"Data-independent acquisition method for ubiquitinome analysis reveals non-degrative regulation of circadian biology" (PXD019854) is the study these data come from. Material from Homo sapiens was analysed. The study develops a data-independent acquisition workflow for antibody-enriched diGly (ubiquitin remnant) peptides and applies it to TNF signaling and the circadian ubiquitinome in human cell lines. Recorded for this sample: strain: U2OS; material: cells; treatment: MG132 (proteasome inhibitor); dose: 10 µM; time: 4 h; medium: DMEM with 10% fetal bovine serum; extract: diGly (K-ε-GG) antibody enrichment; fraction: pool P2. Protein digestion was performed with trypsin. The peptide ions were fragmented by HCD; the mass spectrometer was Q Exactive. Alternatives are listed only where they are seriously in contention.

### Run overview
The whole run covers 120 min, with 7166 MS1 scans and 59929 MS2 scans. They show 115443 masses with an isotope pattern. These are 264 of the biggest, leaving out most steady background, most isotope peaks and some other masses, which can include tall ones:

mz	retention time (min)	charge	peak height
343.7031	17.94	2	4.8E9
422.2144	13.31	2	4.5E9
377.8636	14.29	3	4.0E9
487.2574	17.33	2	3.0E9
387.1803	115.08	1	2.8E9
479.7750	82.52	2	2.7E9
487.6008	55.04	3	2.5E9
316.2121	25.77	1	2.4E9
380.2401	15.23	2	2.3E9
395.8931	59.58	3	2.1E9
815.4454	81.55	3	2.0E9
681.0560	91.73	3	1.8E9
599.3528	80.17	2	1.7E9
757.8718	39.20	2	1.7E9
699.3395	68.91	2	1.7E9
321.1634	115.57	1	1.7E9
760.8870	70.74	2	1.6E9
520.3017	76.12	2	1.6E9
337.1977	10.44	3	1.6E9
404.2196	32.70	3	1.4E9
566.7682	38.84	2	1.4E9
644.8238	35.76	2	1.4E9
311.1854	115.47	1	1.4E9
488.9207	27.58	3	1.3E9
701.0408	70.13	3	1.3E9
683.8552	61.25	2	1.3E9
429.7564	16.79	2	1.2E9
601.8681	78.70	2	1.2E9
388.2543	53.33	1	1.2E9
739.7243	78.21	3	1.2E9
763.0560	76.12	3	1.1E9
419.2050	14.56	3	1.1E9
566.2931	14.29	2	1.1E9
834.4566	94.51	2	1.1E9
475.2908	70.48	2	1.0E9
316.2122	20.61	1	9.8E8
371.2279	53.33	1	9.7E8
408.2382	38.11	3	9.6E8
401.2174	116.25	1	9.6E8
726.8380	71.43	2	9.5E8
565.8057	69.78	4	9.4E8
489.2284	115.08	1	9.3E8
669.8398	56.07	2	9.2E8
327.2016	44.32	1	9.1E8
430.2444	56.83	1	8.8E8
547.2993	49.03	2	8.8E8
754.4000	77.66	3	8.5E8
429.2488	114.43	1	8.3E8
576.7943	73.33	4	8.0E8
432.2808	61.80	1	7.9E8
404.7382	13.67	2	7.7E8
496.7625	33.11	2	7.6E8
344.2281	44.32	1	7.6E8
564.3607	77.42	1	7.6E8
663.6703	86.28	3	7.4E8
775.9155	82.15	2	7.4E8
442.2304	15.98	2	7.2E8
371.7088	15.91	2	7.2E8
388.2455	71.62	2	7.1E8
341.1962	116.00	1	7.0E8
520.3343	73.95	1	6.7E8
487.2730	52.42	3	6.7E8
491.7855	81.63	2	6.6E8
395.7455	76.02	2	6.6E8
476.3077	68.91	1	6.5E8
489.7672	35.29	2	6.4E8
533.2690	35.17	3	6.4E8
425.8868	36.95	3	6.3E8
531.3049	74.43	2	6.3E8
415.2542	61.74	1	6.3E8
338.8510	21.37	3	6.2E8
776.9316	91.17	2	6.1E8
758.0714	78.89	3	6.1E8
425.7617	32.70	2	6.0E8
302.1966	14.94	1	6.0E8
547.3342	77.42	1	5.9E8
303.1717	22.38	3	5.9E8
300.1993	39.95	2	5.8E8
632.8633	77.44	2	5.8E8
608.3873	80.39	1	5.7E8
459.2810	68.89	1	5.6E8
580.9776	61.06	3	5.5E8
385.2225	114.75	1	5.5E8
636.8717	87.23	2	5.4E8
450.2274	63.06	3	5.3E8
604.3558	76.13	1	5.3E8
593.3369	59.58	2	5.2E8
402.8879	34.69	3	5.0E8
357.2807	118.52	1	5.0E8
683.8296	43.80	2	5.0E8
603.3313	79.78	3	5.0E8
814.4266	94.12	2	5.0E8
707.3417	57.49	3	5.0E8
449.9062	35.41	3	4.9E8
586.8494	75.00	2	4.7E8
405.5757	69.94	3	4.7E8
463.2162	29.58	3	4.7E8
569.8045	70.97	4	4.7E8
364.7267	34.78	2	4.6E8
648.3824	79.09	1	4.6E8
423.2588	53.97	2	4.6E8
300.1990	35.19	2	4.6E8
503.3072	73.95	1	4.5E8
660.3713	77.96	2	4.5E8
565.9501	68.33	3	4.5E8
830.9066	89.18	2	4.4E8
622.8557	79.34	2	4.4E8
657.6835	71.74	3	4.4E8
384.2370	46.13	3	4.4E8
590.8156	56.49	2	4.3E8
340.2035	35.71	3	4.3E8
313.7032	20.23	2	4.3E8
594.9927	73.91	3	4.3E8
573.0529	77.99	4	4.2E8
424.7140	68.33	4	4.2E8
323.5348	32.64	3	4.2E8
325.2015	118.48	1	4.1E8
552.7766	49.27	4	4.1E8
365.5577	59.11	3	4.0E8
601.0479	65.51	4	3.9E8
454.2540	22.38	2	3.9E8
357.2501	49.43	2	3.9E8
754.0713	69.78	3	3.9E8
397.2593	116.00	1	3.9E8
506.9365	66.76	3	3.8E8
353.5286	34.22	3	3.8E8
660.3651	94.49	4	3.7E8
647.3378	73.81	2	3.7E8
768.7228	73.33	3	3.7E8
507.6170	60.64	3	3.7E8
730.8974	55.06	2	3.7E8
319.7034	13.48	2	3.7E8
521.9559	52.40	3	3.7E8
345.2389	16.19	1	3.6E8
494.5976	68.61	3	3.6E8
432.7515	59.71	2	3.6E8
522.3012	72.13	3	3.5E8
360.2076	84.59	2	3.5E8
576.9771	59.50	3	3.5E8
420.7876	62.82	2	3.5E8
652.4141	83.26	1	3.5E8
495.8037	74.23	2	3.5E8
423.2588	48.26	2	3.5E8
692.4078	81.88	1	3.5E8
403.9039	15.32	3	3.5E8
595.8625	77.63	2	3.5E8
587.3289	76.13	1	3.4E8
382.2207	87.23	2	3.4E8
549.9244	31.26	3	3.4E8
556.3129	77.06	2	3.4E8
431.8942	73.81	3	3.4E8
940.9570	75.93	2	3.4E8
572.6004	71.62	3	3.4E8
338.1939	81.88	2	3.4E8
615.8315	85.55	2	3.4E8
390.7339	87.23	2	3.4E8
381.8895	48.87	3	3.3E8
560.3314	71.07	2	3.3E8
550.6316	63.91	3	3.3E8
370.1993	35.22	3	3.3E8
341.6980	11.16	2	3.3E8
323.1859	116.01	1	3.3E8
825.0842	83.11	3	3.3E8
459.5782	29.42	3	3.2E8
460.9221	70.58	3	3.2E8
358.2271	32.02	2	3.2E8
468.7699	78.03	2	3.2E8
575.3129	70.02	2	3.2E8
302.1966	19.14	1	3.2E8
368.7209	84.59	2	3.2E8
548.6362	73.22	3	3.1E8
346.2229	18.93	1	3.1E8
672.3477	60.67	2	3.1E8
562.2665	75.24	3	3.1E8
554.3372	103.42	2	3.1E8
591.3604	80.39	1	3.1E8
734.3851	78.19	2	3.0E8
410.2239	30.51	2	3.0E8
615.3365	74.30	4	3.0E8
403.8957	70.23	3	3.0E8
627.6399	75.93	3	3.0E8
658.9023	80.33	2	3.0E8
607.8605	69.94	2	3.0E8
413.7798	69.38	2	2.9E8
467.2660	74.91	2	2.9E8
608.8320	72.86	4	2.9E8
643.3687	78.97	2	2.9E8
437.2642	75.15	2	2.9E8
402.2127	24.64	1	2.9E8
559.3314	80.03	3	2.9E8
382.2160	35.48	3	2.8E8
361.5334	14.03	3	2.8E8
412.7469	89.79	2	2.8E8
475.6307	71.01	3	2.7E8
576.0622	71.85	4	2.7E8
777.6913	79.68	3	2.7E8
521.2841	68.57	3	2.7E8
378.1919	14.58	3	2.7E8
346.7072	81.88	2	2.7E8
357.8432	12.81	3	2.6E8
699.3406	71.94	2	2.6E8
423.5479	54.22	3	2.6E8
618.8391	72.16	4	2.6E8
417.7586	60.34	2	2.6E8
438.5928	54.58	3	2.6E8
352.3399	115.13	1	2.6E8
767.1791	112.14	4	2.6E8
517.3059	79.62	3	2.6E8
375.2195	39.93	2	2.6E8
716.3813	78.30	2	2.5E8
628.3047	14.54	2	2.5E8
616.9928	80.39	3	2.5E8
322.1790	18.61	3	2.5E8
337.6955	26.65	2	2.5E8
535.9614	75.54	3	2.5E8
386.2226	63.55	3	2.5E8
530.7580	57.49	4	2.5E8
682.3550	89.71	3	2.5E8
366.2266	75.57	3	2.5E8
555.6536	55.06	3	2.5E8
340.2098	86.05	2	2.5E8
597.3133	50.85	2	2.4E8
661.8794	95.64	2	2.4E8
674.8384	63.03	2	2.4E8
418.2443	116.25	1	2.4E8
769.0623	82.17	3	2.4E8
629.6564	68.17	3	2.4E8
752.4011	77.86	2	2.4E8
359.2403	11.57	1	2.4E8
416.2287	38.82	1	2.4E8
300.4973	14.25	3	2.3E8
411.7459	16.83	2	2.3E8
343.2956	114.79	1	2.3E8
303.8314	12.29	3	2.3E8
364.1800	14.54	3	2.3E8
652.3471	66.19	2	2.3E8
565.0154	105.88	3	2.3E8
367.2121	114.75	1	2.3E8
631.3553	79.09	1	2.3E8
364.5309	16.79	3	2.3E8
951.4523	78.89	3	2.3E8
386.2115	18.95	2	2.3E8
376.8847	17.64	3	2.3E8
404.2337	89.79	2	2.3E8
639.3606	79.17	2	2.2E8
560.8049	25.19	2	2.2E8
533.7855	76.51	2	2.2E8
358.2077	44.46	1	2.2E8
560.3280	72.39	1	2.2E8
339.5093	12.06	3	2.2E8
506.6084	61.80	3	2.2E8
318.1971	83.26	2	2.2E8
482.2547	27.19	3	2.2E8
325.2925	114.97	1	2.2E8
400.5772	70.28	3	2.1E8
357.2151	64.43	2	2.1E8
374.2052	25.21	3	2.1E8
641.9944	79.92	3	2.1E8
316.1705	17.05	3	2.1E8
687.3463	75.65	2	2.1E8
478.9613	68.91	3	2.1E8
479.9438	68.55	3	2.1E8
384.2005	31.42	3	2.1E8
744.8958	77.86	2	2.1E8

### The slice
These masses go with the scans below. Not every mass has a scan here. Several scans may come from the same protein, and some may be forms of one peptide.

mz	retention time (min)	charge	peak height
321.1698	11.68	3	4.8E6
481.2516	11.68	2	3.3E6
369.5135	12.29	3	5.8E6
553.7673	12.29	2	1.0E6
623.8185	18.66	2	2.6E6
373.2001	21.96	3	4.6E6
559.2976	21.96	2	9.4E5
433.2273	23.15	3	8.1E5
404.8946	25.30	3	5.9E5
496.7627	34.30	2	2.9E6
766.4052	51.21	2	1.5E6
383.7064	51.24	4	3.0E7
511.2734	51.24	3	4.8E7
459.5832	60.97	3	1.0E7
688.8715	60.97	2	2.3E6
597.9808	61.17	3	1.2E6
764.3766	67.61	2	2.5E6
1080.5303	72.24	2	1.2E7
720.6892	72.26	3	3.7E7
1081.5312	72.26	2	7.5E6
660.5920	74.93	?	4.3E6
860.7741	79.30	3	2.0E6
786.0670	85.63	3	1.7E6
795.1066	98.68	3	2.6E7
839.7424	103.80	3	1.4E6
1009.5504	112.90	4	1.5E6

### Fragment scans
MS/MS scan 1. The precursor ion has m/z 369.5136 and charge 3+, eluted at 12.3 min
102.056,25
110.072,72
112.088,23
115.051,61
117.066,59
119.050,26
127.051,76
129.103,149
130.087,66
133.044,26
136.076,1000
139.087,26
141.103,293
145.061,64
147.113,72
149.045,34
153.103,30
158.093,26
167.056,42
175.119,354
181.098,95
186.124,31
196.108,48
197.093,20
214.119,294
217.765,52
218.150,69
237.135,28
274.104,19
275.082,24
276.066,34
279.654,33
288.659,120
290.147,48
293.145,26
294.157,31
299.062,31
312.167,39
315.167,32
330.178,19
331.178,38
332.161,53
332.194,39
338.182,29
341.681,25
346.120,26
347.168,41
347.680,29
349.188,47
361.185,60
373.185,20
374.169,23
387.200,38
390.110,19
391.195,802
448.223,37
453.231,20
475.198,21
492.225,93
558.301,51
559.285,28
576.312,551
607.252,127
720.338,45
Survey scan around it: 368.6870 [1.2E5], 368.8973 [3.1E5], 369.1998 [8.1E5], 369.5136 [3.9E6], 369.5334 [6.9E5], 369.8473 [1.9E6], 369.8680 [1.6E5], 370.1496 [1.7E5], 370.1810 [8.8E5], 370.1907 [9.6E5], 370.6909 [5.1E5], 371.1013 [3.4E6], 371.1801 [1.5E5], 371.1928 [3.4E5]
Fragment assignments:
  117.066 a2
  127.051 b2-H2O
  129.103 y1-H2O
  130.087 y1-NH3
  133.044 imm C(cam)
  145.061 b2
  147.113 y1
  218.150 y2
  315.167 y3-NH3
  332.194 y3
  387.200 b3
  475.198 y4-NH3
  492.225 y4
  607.252 y5
  720.338 y6
ID: GSK[GG]LDC[Carbamidomethyl]NAK
P(correct): 0.90
From: RUS family member 1 (RUSF1, Q96GQ5)

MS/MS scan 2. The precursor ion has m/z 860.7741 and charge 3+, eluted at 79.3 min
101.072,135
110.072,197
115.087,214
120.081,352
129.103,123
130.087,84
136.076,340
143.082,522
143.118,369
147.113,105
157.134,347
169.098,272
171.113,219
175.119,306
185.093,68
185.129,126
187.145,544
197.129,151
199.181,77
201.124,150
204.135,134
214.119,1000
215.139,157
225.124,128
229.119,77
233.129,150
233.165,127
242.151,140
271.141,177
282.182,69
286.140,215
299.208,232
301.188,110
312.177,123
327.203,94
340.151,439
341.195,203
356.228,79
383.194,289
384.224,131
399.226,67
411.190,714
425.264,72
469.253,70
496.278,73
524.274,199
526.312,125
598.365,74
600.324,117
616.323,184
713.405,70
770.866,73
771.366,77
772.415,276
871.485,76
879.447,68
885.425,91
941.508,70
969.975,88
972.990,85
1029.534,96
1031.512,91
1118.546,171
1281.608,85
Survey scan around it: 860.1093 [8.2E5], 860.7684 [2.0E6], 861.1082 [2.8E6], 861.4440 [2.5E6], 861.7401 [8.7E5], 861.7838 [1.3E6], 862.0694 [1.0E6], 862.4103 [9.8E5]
Fragment assignments:
  101.072 imm Q
  110.072 imm H
  120.081 imm F
  129.103 y1-H2O
  130.087 y1-NH3
  136.076 imm Y
  147.113 y1
  204.135 y2
  214.119 int. AAA
  242.151 int. AIG
  286.140 int. GID
  312.177 b6-NH3(2+)
  327.203 int. AAAI
  341.195 y3
  399.226 int. IGID
  469.253 y4
  616.323 y5
  770.866 y14(2+)
  771.366 y14(2+) iso1
  772.415 y7
  871.485 y8
  969.975 y18(2+)
  972.990 b19-H2O(2+)
  1031.512 y9
  1118.546 y10
  1281.608 y11
ID: AK[GG]AAAIGIDLGTTYSC[Carbamidomethyl]VGVFQHGK picked at isotope +2
P(correct): 0.99
From: Heat shock 70 kDa protein 1A (HSPA1A, P0DMV8)

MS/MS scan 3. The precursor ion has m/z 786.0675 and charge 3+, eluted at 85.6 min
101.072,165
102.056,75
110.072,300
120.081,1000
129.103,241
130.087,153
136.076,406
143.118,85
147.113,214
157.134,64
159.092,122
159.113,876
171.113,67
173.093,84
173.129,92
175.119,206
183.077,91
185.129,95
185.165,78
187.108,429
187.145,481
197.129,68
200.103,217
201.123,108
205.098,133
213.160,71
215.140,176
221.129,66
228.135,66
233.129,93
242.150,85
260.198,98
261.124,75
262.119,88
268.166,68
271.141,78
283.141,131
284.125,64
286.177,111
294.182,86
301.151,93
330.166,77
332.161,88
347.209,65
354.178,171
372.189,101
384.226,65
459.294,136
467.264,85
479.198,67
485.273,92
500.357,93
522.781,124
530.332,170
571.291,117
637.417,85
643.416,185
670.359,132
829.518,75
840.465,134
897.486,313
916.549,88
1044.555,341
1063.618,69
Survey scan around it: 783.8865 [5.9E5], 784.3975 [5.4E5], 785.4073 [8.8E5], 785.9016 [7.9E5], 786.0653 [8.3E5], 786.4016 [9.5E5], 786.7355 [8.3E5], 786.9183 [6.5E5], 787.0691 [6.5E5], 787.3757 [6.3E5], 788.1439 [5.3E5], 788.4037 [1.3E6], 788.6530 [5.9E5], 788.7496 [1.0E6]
Fragment assignments:
  101.072 imm Q
  102.056 imm E
  120.081 imm F
  129.103 y1-H2O
  130.087 y1-NH3
  136.076 imm Y
  147.113 y1
  183.077 b2-NH3
  200.103 b2
  260.198 y2
  268.166 int. TAL-H2O
  271.141 int. AAQ
  283.141 b3-H2O
  284.125 b3-NH3
  286.177 int. TAL
  301.151 b3
  332.161 int. PYA
  354.178 b4-H2O
  372.189 b4
  384.226 int. LAAQ
  459.294 y4
  467.264 b5-H2O
  479.198 int. PYAM[Oxidation]
  485.273 b5
  530.332 y5
  643.416 y6
  829.518 y8
  916.549 y9
  1063.618 y10
ID: AQTALPYAM[Oxidation]NSEFSSVLAAQLK
P(correct): 0.99
From: Vesicle-associated membrane protein 7 (VAMP7, P51809)

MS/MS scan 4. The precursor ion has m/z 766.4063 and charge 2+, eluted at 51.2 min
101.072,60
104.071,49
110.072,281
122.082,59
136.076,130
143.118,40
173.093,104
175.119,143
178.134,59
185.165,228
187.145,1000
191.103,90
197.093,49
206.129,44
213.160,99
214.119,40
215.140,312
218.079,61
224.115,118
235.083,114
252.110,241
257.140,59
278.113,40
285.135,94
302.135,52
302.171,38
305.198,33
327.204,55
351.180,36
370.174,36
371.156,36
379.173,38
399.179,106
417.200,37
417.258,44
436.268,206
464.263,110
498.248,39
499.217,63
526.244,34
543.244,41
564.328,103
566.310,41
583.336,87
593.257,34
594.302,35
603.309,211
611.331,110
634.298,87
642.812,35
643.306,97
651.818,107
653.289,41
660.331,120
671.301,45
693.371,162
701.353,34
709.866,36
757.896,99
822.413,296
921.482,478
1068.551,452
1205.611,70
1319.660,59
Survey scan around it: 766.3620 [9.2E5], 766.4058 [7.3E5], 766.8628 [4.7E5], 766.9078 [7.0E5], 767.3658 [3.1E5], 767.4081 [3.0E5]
Fragment assignments:
  110.072 imm H
  175.119 y1
  185.165 a2
  213.160 b2
  214.119 int. VN
  224.115 int. NH-CO
  252.110 int. NH
  257.140 int. HF-CO
  285.135 int. HF
  327.204 b3
  351.180 int. VNH
  399.179 int. NHF
  417.258 y2
  436.268 a4
  464.263 b4
  498.248 int. VNHF
  564.328 y3
  583.336 a5
  594.302 b5-NH3
  603.309 y8(2+)
  611.331 b5
  651.818 y9-NH3(2+)
  660.331 y9(2+)
  693.371 y4
  701.353 y10-NH3(2+)
  709.866 y10(2+)
  757.896 precursor-NH3(2+)
  822.413 y5
  921.482 y6
  1068.551 y7
  1205.611 y8
  1319.660 y9
ID: LVNHFVEEFK[GG]R
P(correct): 0.99
From: Heat shock 70 kDa protein 1A (HSPA1A, P0DMV8)

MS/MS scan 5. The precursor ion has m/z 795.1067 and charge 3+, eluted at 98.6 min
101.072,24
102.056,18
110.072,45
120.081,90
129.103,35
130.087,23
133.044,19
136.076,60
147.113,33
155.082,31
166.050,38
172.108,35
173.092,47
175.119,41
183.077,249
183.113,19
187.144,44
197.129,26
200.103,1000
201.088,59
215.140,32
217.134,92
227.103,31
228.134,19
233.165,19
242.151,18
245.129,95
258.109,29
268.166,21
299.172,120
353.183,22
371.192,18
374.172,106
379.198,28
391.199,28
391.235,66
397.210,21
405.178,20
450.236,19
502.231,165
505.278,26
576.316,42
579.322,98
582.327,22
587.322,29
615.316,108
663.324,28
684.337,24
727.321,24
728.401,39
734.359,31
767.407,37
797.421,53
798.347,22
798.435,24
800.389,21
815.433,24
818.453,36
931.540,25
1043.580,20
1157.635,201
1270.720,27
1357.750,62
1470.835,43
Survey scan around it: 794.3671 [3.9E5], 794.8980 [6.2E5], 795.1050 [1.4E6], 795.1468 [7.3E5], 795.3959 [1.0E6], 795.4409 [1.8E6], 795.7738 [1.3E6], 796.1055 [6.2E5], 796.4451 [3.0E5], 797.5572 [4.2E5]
Fragment assignments:
  101.072 imm Q
  102.056 imm E
  120.081 imm F
  129.103 y1-H2O
  130.087 y1-NH3
  147.113 y1
  172.108 a2
  183.077 b2-NH3
  197.129 int. VP
  200.103 b2
  217.134 int. PF-CO
  227.103 int. PE
  228.134 int. QV
  242.151 int. QI
  245.129 int. PF
  258.109 int. EQ
  299.172 b3
  353.183 int. EQI-H2O
  371.192 int. EQI
  374.172 int. PFE
  379.198 b4-NH3
  391.235 y3
  405.178 int. FEQ
  502.231 int. PFEQ
  505.278 y4
  576.316 y5
  579.322 y9(2+)
  582.327 int. PELK[GG]
  615.316 int. PFEQI
  728.401 int. PFEQIL
  767.407 int. PELK[GG]AN
  800.389 b7
  818.453 y6
  931.540 y7
  1157.635 y9
  1270.720 y10
  1357.750 y11
  1470.835 y12
ID: AQVPFEQILSLPELK[GG]ANPFK
P(correct): 0.99
From: Calcium and integrin-binding protein 1 (CIB1, Q99828)

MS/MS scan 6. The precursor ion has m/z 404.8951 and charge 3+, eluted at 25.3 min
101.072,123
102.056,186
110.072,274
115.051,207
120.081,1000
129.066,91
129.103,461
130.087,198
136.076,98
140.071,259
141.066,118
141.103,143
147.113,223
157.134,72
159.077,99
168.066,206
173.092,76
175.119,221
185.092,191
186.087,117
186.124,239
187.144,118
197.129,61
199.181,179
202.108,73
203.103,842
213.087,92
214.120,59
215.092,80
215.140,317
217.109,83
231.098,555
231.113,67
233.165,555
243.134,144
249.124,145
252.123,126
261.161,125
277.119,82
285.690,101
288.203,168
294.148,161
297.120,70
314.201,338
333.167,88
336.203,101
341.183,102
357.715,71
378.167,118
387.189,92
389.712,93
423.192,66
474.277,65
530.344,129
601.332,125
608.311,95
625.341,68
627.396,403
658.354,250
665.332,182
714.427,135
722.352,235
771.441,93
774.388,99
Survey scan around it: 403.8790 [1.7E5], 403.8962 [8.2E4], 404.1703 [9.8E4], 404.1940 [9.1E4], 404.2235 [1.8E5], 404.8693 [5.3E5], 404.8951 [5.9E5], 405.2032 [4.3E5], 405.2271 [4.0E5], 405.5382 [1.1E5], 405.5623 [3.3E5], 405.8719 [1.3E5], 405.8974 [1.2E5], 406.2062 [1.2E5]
Fragment assignments:
  102.056 imm E
  175.119 y1
  215.140 a2
  243.134 b2
  288.203 y2
  314.201 y4(2+)
  357.715 y5(2+)
  530.344 y3
  627.396 y4
  665.332 b8-H2O
  714.427 y5
ID: LEAGGASPK[GG]LR
P(correct): 0.99
From: Uncharacterized protein C6orf47 (C6orf47, O95873)

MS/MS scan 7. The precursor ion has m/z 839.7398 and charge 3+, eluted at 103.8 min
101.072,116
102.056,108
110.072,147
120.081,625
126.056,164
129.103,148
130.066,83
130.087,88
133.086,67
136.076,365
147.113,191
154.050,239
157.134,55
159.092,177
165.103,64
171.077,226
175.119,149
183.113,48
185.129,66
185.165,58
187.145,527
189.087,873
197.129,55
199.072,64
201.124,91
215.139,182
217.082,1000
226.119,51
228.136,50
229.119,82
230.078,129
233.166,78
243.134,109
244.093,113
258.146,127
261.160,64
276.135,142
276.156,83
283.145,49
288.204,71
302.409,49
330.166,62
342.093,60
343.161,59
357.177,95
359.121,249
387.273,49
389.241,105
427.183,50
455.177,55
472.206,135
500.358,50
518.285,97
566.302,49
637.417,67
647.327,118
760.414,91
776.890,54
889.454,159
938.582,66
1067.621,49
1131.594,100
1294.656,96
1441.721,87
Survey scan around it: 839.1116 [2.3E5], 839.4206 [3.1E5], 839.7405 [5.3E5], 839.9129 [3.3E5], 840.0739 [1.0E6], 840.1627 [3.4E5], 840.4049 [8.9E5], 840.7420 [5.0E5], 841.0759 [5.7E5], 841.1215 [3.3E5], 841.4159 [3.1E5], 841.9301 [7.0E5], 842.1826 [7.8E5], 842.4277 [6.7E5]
Fragment assignments:
  101.072 imm Q
  102.056 imm E
  120.081 imm F
  129.103 y1-H2O
  130.087 y1-NH3
  136.076 imm Y
  147.113 y1
  189.087 a2
  199.072 b2-H2O
  201.124 int. ID-CO
  215.139 int. EI-CO
  217.082 b2
  229.119 int. ID
  230.078 int. DN
  233.166 int. LF-CO
  243.134 int. EI
  244.093 int. NE
  258.146 y2-H2O
  261.160 int. LF
  276.135 int. FQ
  276.156 y2
  330.166 b3
  343.161 int. IDN
  357.177 int. NEL
  359.121 int. DNE
  389.241 y3
  427.183 b4-H2O
  472.206 int. EIDN
  518.285 y4
  566.302 y8(2+)
  647.327 y5
  760.414 y6
  776.890 y11-NH3(2+)
  889.454 y7
  1131.594 y8
  1294.656 y9
  1441.721 y10
ID: SEIDNELFQFYK[GG]EIEELEK
P(correct): 0.99
From: NEDD4-binding protein 2-like 2 (N4BP2L2, Q92802)

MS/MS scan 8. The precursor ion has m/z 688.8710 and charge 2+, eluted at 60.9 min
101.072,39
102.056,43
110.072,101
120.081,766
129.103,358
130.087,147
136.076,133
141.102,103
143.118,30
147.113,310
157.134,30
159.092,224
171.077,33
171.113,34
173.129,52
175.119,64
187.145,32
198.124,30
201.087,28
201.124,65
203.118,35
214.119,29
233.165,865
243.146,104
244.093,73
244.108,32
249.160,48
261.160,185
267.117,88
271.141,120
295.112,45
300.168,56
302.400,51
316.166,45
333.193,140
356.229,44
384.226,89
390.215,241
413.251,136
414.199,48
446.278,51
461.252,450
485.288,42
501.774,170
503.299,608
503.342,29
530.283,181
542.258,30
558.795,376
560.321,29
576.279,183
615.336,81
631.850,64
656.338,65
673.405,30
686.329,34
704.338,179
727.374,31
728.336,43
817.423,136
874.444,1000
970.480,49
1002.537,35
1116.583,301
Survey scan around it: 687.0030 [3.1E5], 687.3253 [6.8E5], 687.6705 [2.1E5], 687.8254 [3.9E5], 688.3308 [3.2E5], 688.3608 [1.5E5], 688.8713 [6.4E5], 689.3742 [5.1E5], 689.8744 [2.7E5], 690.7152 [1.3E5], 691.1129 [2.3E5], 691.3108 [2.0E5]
Fragment assignments:
  101.072 imm Q
  120.081 imm F
  129.103 y1-H2O
  130.087 y1-NH3
  143.118 int. GL-CO
  147.113 y1
  159.092 imm W
  171.113 int. GL
  233.165 a2
  244.093 int. QD
  244.108 int. GW
  261.160 b2
  300.168 int. K[GG]G
  316.166 y2-NH3
  333.193 y2
  356.229 int. LK[GG]
  390.215 y3
  413.251 int. LK[GG]G
  414.199 int. GLQD
  461.252 y4
  485.288 b3-H2O
  503.299 b3
  558.795 y9(2+)
  560.321 b4
  576.279 y5
  615.336 y10(2+)
  673.405 b5
  686.329 y6-H2O
  704.338 y6
  817.423 y7
  874.444 y8
  1116.583 y9
ID: FLK[GG]GLQDAGWK
P(correct): 0.99
From: RUS family member 1 (RUSF1, Q96GQ5)

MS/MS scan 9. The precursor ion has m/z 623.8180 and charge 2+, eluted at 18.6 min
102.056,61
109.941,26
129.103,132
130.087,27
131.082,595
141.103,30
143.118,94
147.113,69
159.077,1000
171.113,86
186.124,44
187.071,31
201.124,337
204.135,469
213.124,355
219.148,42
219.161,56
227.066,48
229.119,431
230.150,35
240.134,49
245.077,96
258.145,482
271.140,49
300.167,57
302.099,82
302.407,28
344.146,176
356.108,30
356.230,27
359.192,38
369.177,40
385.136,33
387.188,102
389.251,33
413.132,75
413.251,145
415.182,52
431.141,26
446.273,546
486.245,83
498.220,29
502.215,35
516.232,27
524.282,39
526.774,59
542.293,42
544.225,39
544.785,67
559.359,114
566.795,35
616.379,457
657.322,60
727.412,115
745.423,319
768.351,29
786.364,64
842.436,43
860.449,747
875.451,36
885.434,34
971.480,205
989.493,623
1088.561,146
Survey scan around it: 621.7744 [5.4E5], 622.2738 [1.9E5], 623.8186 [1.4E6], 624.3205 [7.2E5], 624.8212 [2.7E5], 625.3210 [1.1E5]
Fragment assignments:
  102.056 imm E
  129.103 y1-H2O
  130.087 y1-NH3
  131.082 a2
  143.118 int. AV-CO
  147.113 y1
  159.077 b2
  171.113 int. AV
  186.124 y2-H2O
  187.071 int. EG
  201.124 int. VE-CO
  204.135 y2
  227.066 int. ED-H2O
  229.119 int. VE
  230.150 a3
  240.134 b3-H2O
  245.077 int. ED
  258.145 b3
  300.167 int. K[GG]G
  302.099 int. DEG
  344.146 int. VED
  356.230 int. LK[GG]
  359.192 a4
  369.177 b4-H2O
  387.188 b4
  413.251 int. GLK[GG]
  415.182 int. AVED
  431.141 int. EDEG
  446.273 y3
  486.245 y8-H2O(2+)
  502.215 b5
  542.293 int. EGLK[GG]
  544.785 y9(2+)
  559.359 y4
  616.379 y5
  727.412 y6-H2O
  745.423 y6
  842.436 y7-H2O
  860.449 y7
  971.480 y8-H2O
  989.493 y8
  1088.561 y9
ID: SAVEDEGLK[GG]GK
P(correct): 0.99
From: Heat shock 70 kDa protein 1A (HSPA1A, P0DMV8)

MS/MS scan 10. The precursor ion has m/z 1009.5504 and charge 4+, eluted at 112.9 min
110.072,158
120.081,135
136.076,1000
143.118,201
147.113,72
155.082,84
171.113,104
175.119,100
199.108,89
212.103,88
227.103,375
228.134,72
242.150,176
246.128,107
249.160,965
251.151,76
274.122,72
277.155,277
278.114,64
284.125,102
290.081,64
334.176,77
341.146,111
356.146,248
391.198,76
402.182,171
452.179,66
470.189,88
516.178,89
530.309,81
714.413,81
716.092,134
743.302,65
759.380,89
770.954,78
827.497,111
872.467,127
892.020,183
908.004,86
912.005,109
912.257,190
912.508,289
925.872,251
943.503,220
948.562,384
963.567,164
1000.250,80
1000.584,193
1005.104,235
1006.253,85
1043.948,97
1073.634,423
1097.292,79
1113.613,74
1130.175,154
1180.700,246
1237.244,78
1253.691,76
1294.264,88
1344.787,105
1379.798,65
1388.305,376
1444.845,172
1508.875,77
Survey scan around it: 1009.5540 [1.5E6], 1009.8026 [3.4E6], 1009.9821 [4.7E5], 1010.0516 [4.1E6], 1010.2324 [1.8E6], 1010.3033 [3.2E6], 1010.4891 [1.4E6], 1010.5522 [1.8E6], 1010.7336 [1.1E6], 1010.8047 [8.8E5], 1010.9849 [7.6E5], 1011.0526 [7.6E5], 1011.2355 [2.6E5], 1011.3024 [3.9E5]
Fragment assignments:
  110.072 imm H
  136.076 imm Y
  143.118 int. LG-CO
  155.082 int. GP
  171.113 int. LG
  175.119 y1
  199.108 int. PE-CO
  212.103 int. GGP
  227.103 int. PE
  228.134 int. NL
  242.150 int. LQ
  246.128 int. C[Carbamidomethyl]L-CO
  249.160 a2
  251.151 int. LH
  274.122 int. C[Carbamidomethyl]L
  277.155 b2
  284.125 int. GPE
  290.081 int. EC[Carbamidomethyl]
  334.176 b3
  341.146 int. GGPE
  356.146 int. PEE
  391.198 b4
  402.182 int. C[Carbamidomethyl]LQ
  516.178 int. PEEC[Carbamidomethyl]
  714.413 y13(2+)
  716.092 y19(3+)
  770.954 y14(2+)
  827.497 y15(2+)
  892.020 y16(2+)
  925.872 y25(3+)
  948.562 y17(2+)
  963.567 y26(3+)
  1005.104 y18(2+)
  1006.253 y27(3+)
  1043.948 y28(3+)
  1073.634 y19(2+)
  1097.292 y29(3+)
  1130.175 y20(2+)
  1180.700 y21(2+)
  1237.244 y22(2+)
  1253.691 y34(3+)
  1294.264 y23(2+)
  1344.787 y24(2+)
  1379.798 y25-NH3(2+)
  1388.305 y25(2+)
  1444.845 y26(2+)
  1508.875 y27(2+)
ID: YLGGPEEC[Carbamidomethyl]LQISTNLTLHLLELLASALLALC[Carbamidomethyl]SRPLR
P(correct): 0.99
From: Uncharacterized protein C6orf47 (C6orf47, O95873)

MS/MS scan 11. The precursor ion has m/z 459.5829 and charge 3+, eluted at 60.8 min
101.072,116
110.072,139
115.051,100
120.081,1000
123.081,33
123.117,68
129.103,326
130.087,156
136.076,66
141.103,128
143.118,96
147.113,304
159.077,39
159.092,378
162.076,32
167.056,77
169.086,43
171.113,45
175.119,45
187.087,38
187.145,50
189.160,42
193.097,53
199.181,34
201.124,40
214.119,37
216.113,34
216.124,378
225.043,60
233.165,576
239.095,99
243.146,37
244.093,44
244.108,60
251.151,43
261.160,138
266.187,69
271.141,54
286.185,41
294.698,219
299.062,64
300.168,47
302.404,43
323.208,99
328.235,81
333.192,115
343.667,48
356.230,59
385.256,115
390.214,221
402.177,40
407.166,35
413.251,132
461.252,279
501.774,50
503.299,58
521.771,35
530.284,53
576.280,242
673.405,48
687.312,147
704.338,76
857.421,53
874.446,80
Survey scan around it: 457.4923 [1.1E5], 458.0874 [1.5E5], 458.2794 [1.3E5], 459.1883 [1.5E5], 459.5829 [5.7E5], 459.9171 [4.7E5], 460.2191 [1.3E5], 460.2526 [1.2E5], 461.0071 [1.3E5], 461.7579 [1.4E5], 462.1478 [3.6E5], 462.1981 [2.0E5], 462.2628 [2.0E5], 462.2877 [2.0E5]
The same neutral mass as scan 8, in a different charge state and at about the same time. The peaks in common include that scan's b5, y1, y2, y3, y4, y5, y6 and y8.
Fragment assignments:
  101.072 imm Q
  120.081 imm F
  129.103 y1-H2O
  130.087 y1-NH3
  143.118 int. GL-CO
  147.113 y1
  159.092 imm W
  171.113 int. GL
  216.113 int. GW-CO
  233.165 a2
  244.093 int. QD
  244.108 int. GW
  261.160 b2
  300.168 int. K[GG]G
  328.235 int. LK[GG]-CO
  333.192 y2
  343.667 y6-H2O(2+)
  356.230 int. LK[GG]
  390.214 y3
  413.251 int. LK[GG]G
  461.252 y4
  503.299 b3
  576.280 y5
  673.405 b5
  687.312 y6-NH3
  704.338 y6
  857.421 y8-NH3
  874.446 y8
ID: FLK[GG]GLQDAGWK
P(correct): 0.99
From: RUS family member 1 (RUSF1, Q96GQ5)

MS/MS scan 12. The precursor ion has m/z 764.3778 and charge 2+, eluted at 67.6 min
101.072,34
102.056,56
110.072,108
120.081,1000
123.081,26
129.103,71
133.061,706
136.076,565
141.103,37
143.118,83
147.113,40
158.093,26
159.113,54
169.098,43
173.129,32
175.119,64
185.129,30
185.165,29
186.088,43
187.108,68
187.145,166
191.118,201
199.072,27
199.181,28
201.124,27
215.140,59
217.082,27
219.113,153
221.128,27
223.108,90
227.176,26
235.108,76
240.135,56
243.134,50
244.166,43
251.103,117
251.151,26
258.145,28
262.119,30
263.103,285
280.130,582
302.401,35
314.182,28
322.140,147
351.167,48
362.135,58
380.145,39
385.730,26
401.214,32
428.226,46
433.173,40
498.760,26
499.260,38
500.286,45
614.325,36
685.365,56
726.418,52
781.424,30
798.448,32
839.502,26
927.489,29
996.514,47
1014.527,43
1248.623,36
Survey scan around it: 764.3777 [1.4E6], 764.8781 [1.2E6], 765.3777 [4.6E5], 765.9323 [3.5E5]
Fragment assignments:
  102.056 imm E
  120.081 imm F
  133.061 y1
  136.076 imm Y
  158.093 int. NA-CO
  159.113 a2
  169.098 b2-H2O
  185.129 int. AL
  186.088 int. NA
  187.108 b2
  191.118 int. AF-CO
  199.072 int. ES-H2O
  215.140 int. LE-CO
  217.082 int. ES
  219.113 int. AF
  223.108 int. SY-CO
  235.108 int. YA
  240.135 b3-H2O
  243.134 int. LE
  251.103 int. SY
  258.145 b3
  262.119 y2-H2O
  263.103 y2-NH3
  280.130 y2
  314.182 int. AK[GG]
  322.140 int. SYA
  351.167 y3
  362.135 int. ESY-H2O
  380.145 int. ESY
  401.214 int. SAK[GG]
  428.226 int. AK[GG]N
  498.760 b9-H2O(2+)
  499.260 int. AK[GG]NA
  500.286 b4
  614.325 b5
  685.365 b6
  781.424 b7-NH3
  798.448 b7
  927.489 b8
  996.514 b9-H2O
  1014.527 b9
  1248.623 b11
ID: VSAK[GG]NALESYAFN
P(correct): 0.99
From: Heat shock 70 kDa protein 1A (HSPA1A, P0DMV8)

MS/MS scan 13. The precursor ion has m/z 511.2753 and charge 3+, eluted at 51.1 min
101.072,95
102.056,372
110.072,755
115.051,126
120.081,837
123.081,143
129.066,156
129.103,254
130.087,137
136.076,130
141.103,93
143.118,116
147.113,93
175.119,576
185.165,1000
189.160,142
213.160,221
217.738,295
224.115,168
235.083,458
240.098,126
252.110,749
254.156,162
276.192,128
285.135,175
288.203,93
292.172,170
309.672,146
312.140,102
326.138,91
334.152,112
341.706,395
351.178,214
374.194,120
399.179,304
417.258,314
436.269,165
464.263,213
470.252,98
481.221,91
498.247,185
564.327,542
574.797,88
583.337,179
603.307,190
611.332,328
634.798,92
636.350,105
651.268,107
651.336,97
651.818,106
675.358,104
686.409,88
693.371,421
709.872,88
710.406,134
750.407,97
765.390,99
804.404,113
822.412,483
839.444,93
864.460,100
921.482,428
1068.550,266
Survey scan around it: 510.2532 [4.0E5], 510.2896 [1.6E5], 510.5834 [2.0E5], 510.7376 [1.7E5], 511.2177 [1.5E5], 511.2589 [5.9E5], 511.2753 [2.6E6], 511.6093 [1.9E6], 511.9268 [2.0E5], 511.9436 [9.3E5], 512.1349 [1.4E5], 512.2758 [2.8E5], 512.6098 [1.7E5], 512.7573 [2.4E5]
Same neutral mass as scan 4, at another charge and at about the same time. Recurring here: scan 4's y1, y2, y3, y4, y5, y6, y7 and y8(2+).
Fragment assignments:
  102.056 imm E
  110.072 imm H
  120.081 imm F
  175.119 y1
  185.165 a2
  213.160 b2
  224.115 int. NH-CO
  252.110 int. NH
  285.135 int. HF
  351.178 int. VNH
  399.179 int. NHF
  417.258 y2
  436.269 a4
  464.263 b4
  498.247 int. VNHF
  564.327 y3
  583.337 a5
  603.307 y8(2+)
  611.332 b5
  651.818 y9-NH3(2+)
  675.358 y4-H2O
  693.371 y4
  710.406 b6
  804.404 y5-H2O
  822.412 y5
  839.444 b7
  921.482 y6
  1068.550 y7
ID: LVNHFVEEFK[GG]R
P(correct): 0.99
From: Heat shock 70 kDa protein 1A (HSPA1A, P0DMV8)

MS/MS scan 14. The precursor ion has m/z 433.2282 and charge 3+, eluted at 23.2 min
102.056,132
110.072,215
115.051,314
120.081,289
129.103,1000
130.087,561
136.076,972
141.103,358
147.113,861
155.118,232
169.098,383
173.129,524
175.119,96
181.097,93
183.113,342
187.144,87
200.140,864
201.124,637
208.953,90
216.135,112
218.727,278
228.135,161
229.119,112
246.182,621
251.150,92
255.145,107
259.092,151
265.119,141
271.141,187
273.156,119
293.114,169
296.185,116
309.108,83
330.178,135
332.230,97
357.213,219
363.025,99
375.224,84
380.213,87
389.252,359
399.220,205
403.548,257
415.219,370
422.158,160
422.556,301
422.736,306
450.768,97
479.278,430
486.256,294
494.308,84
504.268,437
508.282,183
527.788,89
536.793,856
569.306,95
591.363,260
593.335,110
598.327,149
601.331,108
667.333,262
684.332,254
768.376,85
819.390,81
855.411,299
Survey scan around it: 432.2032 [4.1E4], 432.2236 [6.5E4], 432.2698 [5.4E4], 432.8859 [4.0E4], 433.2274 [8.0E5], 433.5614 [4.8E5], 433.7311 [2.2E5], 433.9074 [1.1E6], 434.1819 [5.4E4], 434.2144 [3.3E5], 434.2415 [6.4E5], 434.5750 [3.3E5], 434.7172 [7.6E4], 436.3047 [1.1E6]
Fragment assignments:
  102.056 imm E
  129.103 y1-H2O
  130.087 y1-NH3
  136.076 imm Y
  147.113 y1
  173.129 a2
  183.113 b2-H2O
  201.124 b2
  246.182 y2
  357.213 y3-H2O
  375.224 y3
  422.158 int. YEE
  486.256 y4-H2O
  504.268 y4
  667.333 y5
  768.376 y6
  855.411 y7
ID: LSK[GG]STYEEVK
P(correct): 0.99
From: Protein EURL homolog (EURL, Q9NYK6)

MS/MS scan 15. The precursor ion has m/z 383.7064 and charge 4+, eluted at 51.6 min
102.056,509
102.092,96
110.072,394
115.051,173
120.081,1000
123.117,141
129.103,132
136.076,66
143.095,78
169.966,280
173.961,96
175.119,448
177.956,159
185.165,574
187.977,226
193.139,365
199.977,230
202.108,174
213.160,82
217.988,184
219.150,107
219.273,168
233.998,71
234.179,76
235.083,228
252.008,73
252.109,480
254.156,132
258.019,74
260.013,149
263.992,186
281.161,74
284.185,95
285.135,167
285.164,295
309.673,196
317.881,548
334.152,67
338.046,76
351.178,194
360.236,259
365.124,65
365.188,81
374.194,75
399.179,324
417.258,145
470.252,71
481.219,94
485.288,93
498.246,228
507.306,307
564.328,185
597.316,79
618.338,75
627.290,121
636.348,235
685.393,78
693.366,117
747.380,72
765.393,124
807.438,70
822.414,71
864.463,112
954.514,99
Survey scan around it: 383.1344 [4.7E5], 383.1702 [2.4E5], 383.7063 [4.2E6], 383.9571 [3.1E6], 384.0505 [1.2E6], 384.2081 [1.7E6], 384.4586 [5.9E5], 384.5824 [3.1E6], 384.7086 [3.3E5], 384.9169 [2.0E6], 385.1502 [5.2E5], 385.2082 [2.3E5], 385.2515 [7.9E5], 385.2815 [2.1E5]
The same neutral mass as scan 4, at another charge and at about the same time. Recurring here: scan 4's b2, y1, y2, y3, y4 and y5.
Fragment assignments:
  102.056 imm E
  110.072 imm H
  120.081 imm F
  175.119 y1
  185.165 a2
  213.160 b2
  351.178 int. VNH
  399.179 int. NHF
  417.258 y2
  498.246 int. VNHF
  564.328 y3
  693.366 y4
  822.414 y5
ID: LVNHFVEEFK[GG]R
P(correct): 0.99
From: Heat shock 70 kDa protein 1A (HSPA1A, P0DMV8)

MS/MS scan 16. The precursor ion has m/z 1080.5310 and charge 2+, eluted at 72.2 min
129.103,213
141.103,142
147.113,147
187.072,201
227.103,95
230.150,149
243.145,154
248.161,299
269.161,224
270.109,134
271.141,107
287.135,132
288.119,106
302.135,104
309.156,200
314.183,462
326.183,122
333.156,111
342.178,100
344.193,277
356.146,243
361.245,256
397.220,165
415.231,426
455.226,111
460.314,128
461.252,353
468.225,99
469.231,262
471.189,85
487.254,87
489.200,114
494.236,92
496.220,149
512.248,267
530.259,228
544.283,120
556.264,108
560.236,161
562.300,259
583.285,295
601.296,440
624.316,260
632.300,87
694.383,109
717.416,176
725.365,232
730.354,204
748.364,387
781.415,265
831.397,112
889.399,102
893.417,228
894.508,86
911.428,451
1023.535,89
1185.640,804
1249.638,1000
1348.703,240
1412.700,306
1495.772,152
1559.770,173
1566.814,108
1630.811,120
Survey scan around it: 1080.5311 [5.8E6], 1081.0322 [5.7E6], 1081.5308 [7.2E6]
Fragment assignments:
  129.103 y1-H2O
  147.113 y1
  187.072 b2
  227.103 int. PE
  230.150 y2-H2O
  248.161 y2
  270.109 b3-H2O
  288.119 b3
  314.183 int. K[GG]A
  326.183 int. TK[GG]-H2O
  344.193 int. TK[GG]
  356.146 int. PEE
  361.245 y3
  397.220 int. TK[GG]A-H2O
  415.231 int. TK[GG]A
  460.314 y4
  461.252 int. K[GG]AF
  469.231 int. PEEI
  512.248 b4-H2O
  530.259 b4
  556.264 int. PEEIS
  562.300 int. TK[GG]AF
  583.285 b5-H2O
  601.296 b5
  624.316 int. K[GG]AFY
  694.383 y6
  717.416 y7-CH4SO
  730.354 b6-H2O
  748.364 b6
  781.415 y7
  893.417 b7-H2O
  894.508 y8
  911.428 b7
  1023.535 y9
  1185.640 y11-CH4SO
  1249.638 y11
  1348.703 y12-CH4SO
  1412.700 y12
  1495.772 y13-CH4SO
  1559.770 y13
  1566.814 y14-CH4SO
  1630.811 y14
ID: GETK[GG]AFYPEEISSM[Oxidation]VLTK
P(correct): 0.99
From: Heat shock 70 kDa protein 1A (HSPA1A, P0DMV8)

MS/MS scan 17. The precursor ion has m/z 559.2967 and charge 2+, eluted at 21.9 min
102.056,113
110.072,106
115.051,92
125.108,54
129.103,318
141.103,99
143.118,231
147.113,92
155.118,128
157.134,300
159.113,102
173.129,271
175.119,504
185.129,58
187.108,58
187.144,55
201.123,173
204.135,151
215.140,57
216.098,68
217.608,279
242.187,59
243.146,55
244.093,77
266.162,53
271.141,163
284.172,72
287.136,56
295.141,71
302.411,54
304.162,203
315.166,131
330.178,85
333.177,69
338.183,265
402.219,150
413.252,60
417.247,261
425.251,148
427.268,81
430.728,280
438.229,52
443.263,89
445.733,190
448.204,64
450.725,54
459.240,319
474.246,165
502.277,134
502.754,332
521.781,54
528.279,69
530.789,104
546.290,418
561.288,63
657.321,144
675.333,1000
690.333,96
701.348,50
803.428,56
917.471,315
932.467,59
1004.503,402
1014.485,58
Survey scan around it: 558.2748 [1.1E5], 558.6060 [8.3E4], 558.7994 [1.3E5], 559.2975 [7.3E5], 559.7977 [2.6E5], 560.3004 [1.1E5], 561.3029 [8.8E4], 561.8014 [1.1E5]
Fragment assignments:
  102.056 imm E
  173.129 a2
  175.119 y1
  201.123 b2
  287.136 y2-NH3
  304.162 y2
  330.178 int. SK[GG]
  417.247 y3
  425.251 b3-H2O
  443.263 b3
  450.725 y6-NH3(2+)
  459.240 y6(2+)
  502.754 y7(2+)
  528.279 y4-H2O
  546.290 y4
  657.321 y5-H2O
  675.333 y5
  701.348 b5
  917.471 y6
  1004.503 y7
ID: LSK[GG]EEIER
P(correct): 0.99
From: Heat shock 70 kDa protein 1A (HSPA1A, P0DMV8) (or a close relative)

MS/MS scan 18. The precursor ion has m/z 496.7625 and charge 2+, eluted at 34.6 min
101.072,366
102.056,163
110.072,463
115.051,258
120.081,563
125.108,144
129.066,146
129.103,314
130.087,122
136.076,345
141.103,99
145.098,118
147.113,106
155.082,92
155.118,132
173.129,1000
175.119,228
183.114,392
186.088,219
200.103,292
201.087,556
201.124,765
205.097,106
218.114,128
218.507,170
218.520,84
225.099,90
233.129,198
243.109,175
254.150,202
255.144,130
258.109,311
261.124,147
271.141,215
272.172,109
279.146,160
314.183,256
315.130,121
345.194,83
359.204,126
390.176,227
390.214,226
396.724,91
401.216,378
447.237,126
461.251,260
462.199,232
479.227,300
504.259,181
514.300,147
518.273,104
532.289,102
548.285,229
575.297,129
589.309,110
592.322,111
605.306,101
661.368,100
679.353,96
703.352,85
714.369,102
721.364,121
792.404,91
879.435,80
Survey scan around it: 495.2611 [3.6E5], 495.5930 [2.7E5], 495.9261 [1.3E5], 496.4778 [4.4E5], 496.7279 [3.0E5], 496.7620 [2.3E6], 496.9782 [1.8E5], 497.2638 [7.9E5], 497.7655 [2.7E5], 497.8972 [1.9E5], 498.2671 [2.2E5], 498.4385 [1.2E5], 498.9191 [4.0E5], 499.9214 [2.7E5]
Fragment assignments:
  101.072 imm Q
  120.081 imm F
  173.129 a2
  183.114 b2-H2O
  200.103 y2-H2O
  201.087 y2-NH3
  201.124 b2
  218.114 y2
  243.109 int. GGQ
  254.150 b3-H2O
  258.109 y3-NH3
  315.130 y4-NH3
  390.176 int. FGGQ
  401.216 int. SAK[GG]
  447.237 int. K[GG]FG
  461.251 int. AK[GG]F
  462.199 y5-NH3
  479.227 y5
  504.259 int. K[GG]FGG
  514.300 b4
  518.273 int. AK[GG]FG
  548.285 int. SAK[GG]F
  661.368 b5
  721.364 y6
  792.404 y7
  879.435 y8
ID: LSAK[GG]FGGQA
P(correct): 0.99
From: Putative protein FAM10A5 (ST13P5, Q8NFI4) (or a close relative)

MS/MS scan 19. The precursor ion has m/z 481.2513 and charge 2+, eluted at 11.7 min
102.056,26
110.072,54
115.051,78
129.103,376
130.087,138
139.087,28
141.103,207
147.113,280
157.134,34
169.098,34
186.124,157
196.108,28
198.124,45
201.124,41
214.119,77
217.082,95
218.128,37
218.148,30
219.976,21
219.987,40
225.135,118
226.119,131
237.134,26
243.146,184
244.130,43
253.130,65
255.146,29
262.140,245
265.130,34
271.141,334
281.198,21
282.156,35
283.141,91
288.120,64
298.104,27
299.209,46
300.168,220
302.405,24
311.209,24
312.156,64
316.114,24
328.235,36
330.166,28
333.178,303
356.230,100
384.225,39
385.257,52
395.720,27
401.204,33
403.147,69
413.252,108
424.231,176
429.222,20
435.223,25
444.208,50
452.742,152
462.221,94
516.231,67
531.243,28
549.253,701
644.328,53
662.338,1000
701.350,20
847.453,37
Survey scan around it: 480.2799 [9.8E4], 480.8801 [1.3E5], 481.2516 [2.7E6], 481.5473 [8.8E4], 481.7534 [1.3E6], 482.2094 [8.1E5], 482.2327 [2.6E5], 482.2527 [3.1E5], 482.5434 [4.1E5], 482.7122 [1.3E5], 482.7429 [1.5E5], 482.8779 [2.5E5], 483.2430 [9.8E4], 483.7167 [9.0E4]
Fragment assignments:
  102.056 imm E
  129.103 y1-H2O
  130.087 y1-NH3
  147.113 y1
  201.124 int. IS
  217.082 int. SE
  244.130 y2-H2O
  262.140 y2
  282.156 b2-H2O
  283.141 b2-NH3
  288.120 int. SEA
  298.104 int. EAD-H2O
  300.168 b2
  312.156 int. ISE-H2O
  316.114 int. EAD
  328.235 int. K[GG]I-CO
  330.166 int. ISE
  333.178 y3
  356.230 int. K[GG]I
  385.257 a3
  401.204 int. ISEA
  403.147 int. SEAD
  413.252 b3
  444.208 y4-H2O
  452.742 y7(2+)
  462.221 y4
  531.243 y5-H2O
  549.253 y5
  644.328 y6-H2O
  662.338 y6
ID: GK[GG]ISEADK
P(correct): 0.99
From: Heat shock 70 kDa protein 1A (HSPA1A, P0DMV8)

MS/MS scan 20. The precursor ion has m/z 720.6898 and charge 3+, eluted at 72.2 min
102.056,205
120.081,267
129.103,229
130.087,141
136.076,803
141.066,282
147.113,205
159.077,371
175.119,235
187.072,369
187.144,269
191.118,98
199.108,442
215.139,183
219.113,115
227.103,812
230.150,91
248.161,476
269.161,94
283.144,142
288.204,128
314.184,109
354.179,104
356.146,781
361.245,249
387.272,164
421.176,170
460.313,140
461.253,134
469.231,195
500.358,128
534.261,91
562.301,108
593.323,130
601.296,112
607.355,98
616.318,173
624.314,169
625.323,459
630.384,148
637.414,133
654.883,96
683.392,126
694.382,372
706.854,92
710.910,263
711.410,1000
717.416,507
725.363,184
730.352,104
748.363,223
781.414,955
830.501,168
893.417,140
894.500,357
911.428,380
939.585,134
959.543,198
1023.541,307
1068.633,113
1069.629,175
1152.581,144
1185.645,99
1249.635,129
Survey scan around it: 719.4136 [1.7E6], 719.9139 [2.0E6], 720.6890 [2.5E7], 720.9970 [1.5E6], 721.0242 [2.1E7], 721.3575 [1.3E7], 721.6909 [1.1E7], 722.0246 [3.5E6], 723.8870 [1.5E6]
Same neutral mass as scan 16, in a different charge state and at about the same time. Shared peaks include scan 16's y2, y3, y4, y6, y7, y8, y9 and y11.
Fragment assignments:
  102.056 imm E
  120.081 imm F
  129.103 y1-H2O
  130.087 y1-NH3
  136.076 imm Y
  147.113 y1
  159.077 a2
  187.072 b2
  187.144 int. LT-CO
  191.118 int. AF-CO
  199.108 int. PE-CO
  215.139 int. LT
  219.113 int. AF
  227.103 int. PE
  230.150 y2-H2O
  248.161 y2
  314.184 int. K[GG]A
  356.146 int. PEE
  361.245 y3
  421.176 int. SSM[Oxidation]V
  460.313 y4
  461.253 int. K[GG]AF
  469.231 int. PEEI
  562.301 int. TK[GG]AF
  593.323 y11-CH4SO(2+)
  601.296 b5
  607.355 y5
  616.318 y11-H2O(2+)
  624.314 int. K[GG]AFY
  625.323 y11(2+)
  630.384 y6-CH4SO
  694.382 y6
  706.854 y12(2+)
  717.416 y7-CH4SO
  730.352 b6-H2O
  748.363 b6
  781.414 y7
  830.501 y8-CH4SO
  893.417 b7-H2O
  894.500 y8
  911.428 b7
  959.543 y9-CH4SO
  1023.541 y9
  1152.581 y10
  1185.645 y11-CH4SO
  1249.635 y11
ID: GETK[GG]AFYPEEISSM[Oxidation]VLTK
P(correct): 0.99
From: Heat shock 70 kDa protein 1A (HSPA1A, P0DMV8)

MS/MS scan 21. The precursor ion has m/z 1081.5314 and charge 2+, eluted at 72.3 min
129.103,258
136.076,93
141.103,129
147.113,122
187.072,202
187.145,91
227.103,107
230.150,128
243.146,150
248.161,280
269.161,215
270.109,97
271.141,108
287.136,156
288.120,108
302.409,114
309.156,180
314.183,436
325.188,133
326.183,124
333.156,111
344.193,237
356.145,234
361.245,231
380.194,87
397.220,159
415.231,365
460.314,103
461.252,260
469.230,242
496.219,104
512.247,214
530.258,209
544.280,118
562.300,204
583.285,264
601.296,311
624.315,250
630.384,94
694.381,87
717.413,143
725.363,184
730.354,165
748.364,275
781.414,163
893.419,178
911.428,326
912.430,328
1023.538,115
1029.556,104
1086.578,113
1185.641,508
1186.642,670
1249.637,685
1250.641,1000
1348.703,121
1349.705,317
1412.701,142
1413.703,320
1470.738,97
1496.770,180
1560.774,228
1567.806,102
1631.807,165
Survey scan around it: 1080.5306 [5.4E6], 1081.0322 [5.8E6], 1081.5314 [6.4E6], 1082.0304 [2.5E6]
Fragment assignments:
  129.103 y1-H2O
  136.076 imm Y
  147.113 y1
  187.072 b2
  230.150 y2-H2O
  248.161 y2
  270.109 b3-H2O
  288.120 b3
  356.145 int. PEE
  361.245 y3
  397.220 int. TK[GG]A-H2O
  415.231 int. TK[GG]A
  460.314 y4
  461.252 int. K[GG]AF
  469.230 int. PEEI
  512.247 b4-H2O
  530.258 b4
  562.300 int. TK[GG]AF
  583.285 b5-H2O
  601.296 b5
  624.315 int. K[GG]AFY
  630.384 y6-CH4SO
  694.381 y6
  717.413 y7-CH4SO
  730.354 b6-H2O
  748.364 b6
  781.414 y7
  893.419 b7-H2O
  911.428 b7
  912.430 b7 iso1
  1023.538 y9
  1185.641 y11-CH4SO
  1186.642 y11-CH4SO iso1
  1249.637 y11
  1250.641 y11 iso1
  1348.703 y12-CH4SO
  1349.705 y12-CH4SO iso1
  1412.701 y12
  1413.703 y12 iso1
ID: GETK[GG]AFYPEEISSM[Oxidation]VLTK picked at isotope +2
P(correct): 0.99
From: Heat shock 70 kDa protein 1A (HSPA1A, P0DMV8)

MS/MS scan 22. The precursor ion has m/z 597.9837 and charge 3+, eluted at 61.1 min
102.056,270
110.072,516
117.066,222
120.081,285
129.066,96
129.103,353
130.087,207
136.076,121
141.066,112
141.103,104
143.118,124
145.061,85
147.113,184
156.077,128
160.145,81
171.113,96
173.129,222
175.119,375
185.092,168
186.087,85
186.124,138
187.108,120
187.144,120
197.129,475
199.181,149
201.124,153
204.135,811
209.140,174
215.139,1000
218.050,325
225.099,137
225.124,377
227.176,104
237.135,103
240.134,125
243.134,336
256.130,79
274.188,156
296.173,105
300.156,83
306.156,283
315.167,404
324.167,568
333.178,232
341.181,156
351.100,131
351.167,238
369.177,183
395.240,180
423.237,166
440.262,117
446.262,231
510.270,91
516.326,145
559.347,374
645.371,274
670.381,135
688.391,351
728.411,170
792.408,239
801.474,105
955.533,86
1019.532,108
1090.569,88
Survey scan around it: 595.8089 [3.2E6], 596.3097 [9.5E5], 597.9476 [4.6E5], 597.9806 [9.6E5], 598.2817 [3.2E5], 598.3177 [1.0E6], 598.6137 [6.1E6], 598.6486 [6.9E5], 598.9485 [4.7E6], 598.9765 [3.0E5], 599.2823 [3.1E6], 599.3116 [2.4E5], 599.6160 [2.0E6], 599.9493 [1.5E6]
Fragment assignments:
  102.056 a1
  175.119 y1
  215.139 a2
  225.124 b2-H2O
  243.134 b2
  274.188 y2
  300.156 b3
  369.177 b4-H2O
  510.270 y7(2+)
  516.326 y3
  645.371 y4
  728.411 y5-CH4SO
  792.408 y5
  955.533 y7-CH4SO
  1019.532 y7
  1090.569 y8
ID: ELGSLTTANLM[Oxidation]EK[GG]VR
P(correct): 0.99
From: Protein lin-52 homolog (LIN52, Q52LA3)

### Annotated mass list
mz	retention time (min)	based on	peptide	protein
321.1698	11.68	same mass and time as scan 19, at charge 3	GK[GG]ISEADK	HSPA1A
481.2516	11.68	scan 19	GK[GG]ISEADK	HSPA1A
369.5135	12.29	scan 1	GSK[GG]LDC[Carbamidomethyl]NAK	RUSF1
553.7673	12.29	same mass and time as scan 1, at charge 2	GSK[GG]LDC[Carbamidomethyl]NAK	RUSF1
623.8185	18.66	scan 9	SAVEDEGLK[GG]GK	HSPA1A
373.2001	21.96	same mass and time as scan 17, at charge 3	LSK[GG]EEIER	HSPA1A (or a close relative)
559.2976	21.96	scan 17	LSK[GG]EEIER	HSPA1A (or a close relative)
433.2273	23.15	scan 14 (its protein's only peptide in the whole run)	LSK[GG]STYEEVK	EURL (rests on one peptide)
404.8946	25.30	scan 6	LEAGGASPK[GG]LR	C6orf47
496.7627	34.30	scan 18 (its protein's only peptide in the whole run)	LSAK[GG]FGGQA	ST13P5 (or a close relative) (rests on one peptide)
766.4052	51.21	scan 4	LVNHFVEEFK[GG]R	HSPA1A
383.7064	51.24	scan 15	LVNHFVEEFK[GG]R	HSPA1A
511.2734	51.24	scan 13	LVNHFVEEFK[GG]R	HSPA1A
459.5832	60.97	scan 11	FLK[GG]GLQDAGWK	RUSF1
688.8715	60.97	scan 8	FLK[GG]GLQDAGWK	RUSF1
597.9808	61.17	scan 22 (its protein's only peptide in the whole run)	ELGSLTTANLM[Oxidation]EK[GG]VR	LIN52 (rests on one peptide)
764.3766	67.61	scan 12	VSAK[GG]NALESYAFN	HSPA1A
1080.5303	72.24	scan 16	GETK[GG]AFYPEEISSM[Oxidation]VLTK	HSPA1A
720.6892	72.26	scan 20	GETK[GG]AFYPEEISSM[Oxidation]VLTK	HSPA1A
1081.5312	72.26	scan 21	GETK[GG]AFYPEEISSM[Oxidation]VLTK picked at isotope +2	HSPA1A
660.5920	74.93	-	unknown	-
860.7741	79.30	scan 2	AK[GG]AAAIGIDLGTTYSC[Carbamidomethyl]VGVFQHGK picked at isotope +2	HSPA1A
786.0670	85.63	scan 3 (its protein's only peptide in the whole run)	AQTALPYAM[Oxidation]NSEFSSVLAAQLK	VAMP7 (rests on one peptide)
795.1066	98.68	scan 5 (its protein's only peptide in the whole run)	AQVPFEQILSLPELK[GG]ANPFK	CIB1 (rests on one peptide)
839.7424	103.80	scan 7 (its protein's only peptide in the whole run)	SEIDNELFQFYK[GG]EIEELEK	N4BP2L2 (rests on one peptide)
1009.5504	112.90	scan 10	YLGGPEEC[Carbamidomethyl]LQISTNLTLHLLELLASALLALC[Carbamidomethyl]SRPLR	C6orf47

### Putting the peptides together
- Scans 1, 8 and 11: 2 peptides of RUS family member 1 (RUSF1, Q96GQ5). These scans cover residues 154-162 and 434-444 of its 468 residues.
- Scans 2, 4, 9, 12, 13, 15, 16, 17, 19, 20 and 21: 7 peptides of Heat shock 70 kDa protein 1A (HSPA1A, P0DMV8). These scans cover residues 2-25, 109-126, 237-247, 510-517, 536-548 and 551-567 of its 641 residues. 1 of the peptides could also come from a close relative.
- Scans 6 and 10: 2 peptides of Uncharacterized protein C6orf47 (C6orf47, O95873). These scans cover residues 106-116 and 168-203 of its 294 residues.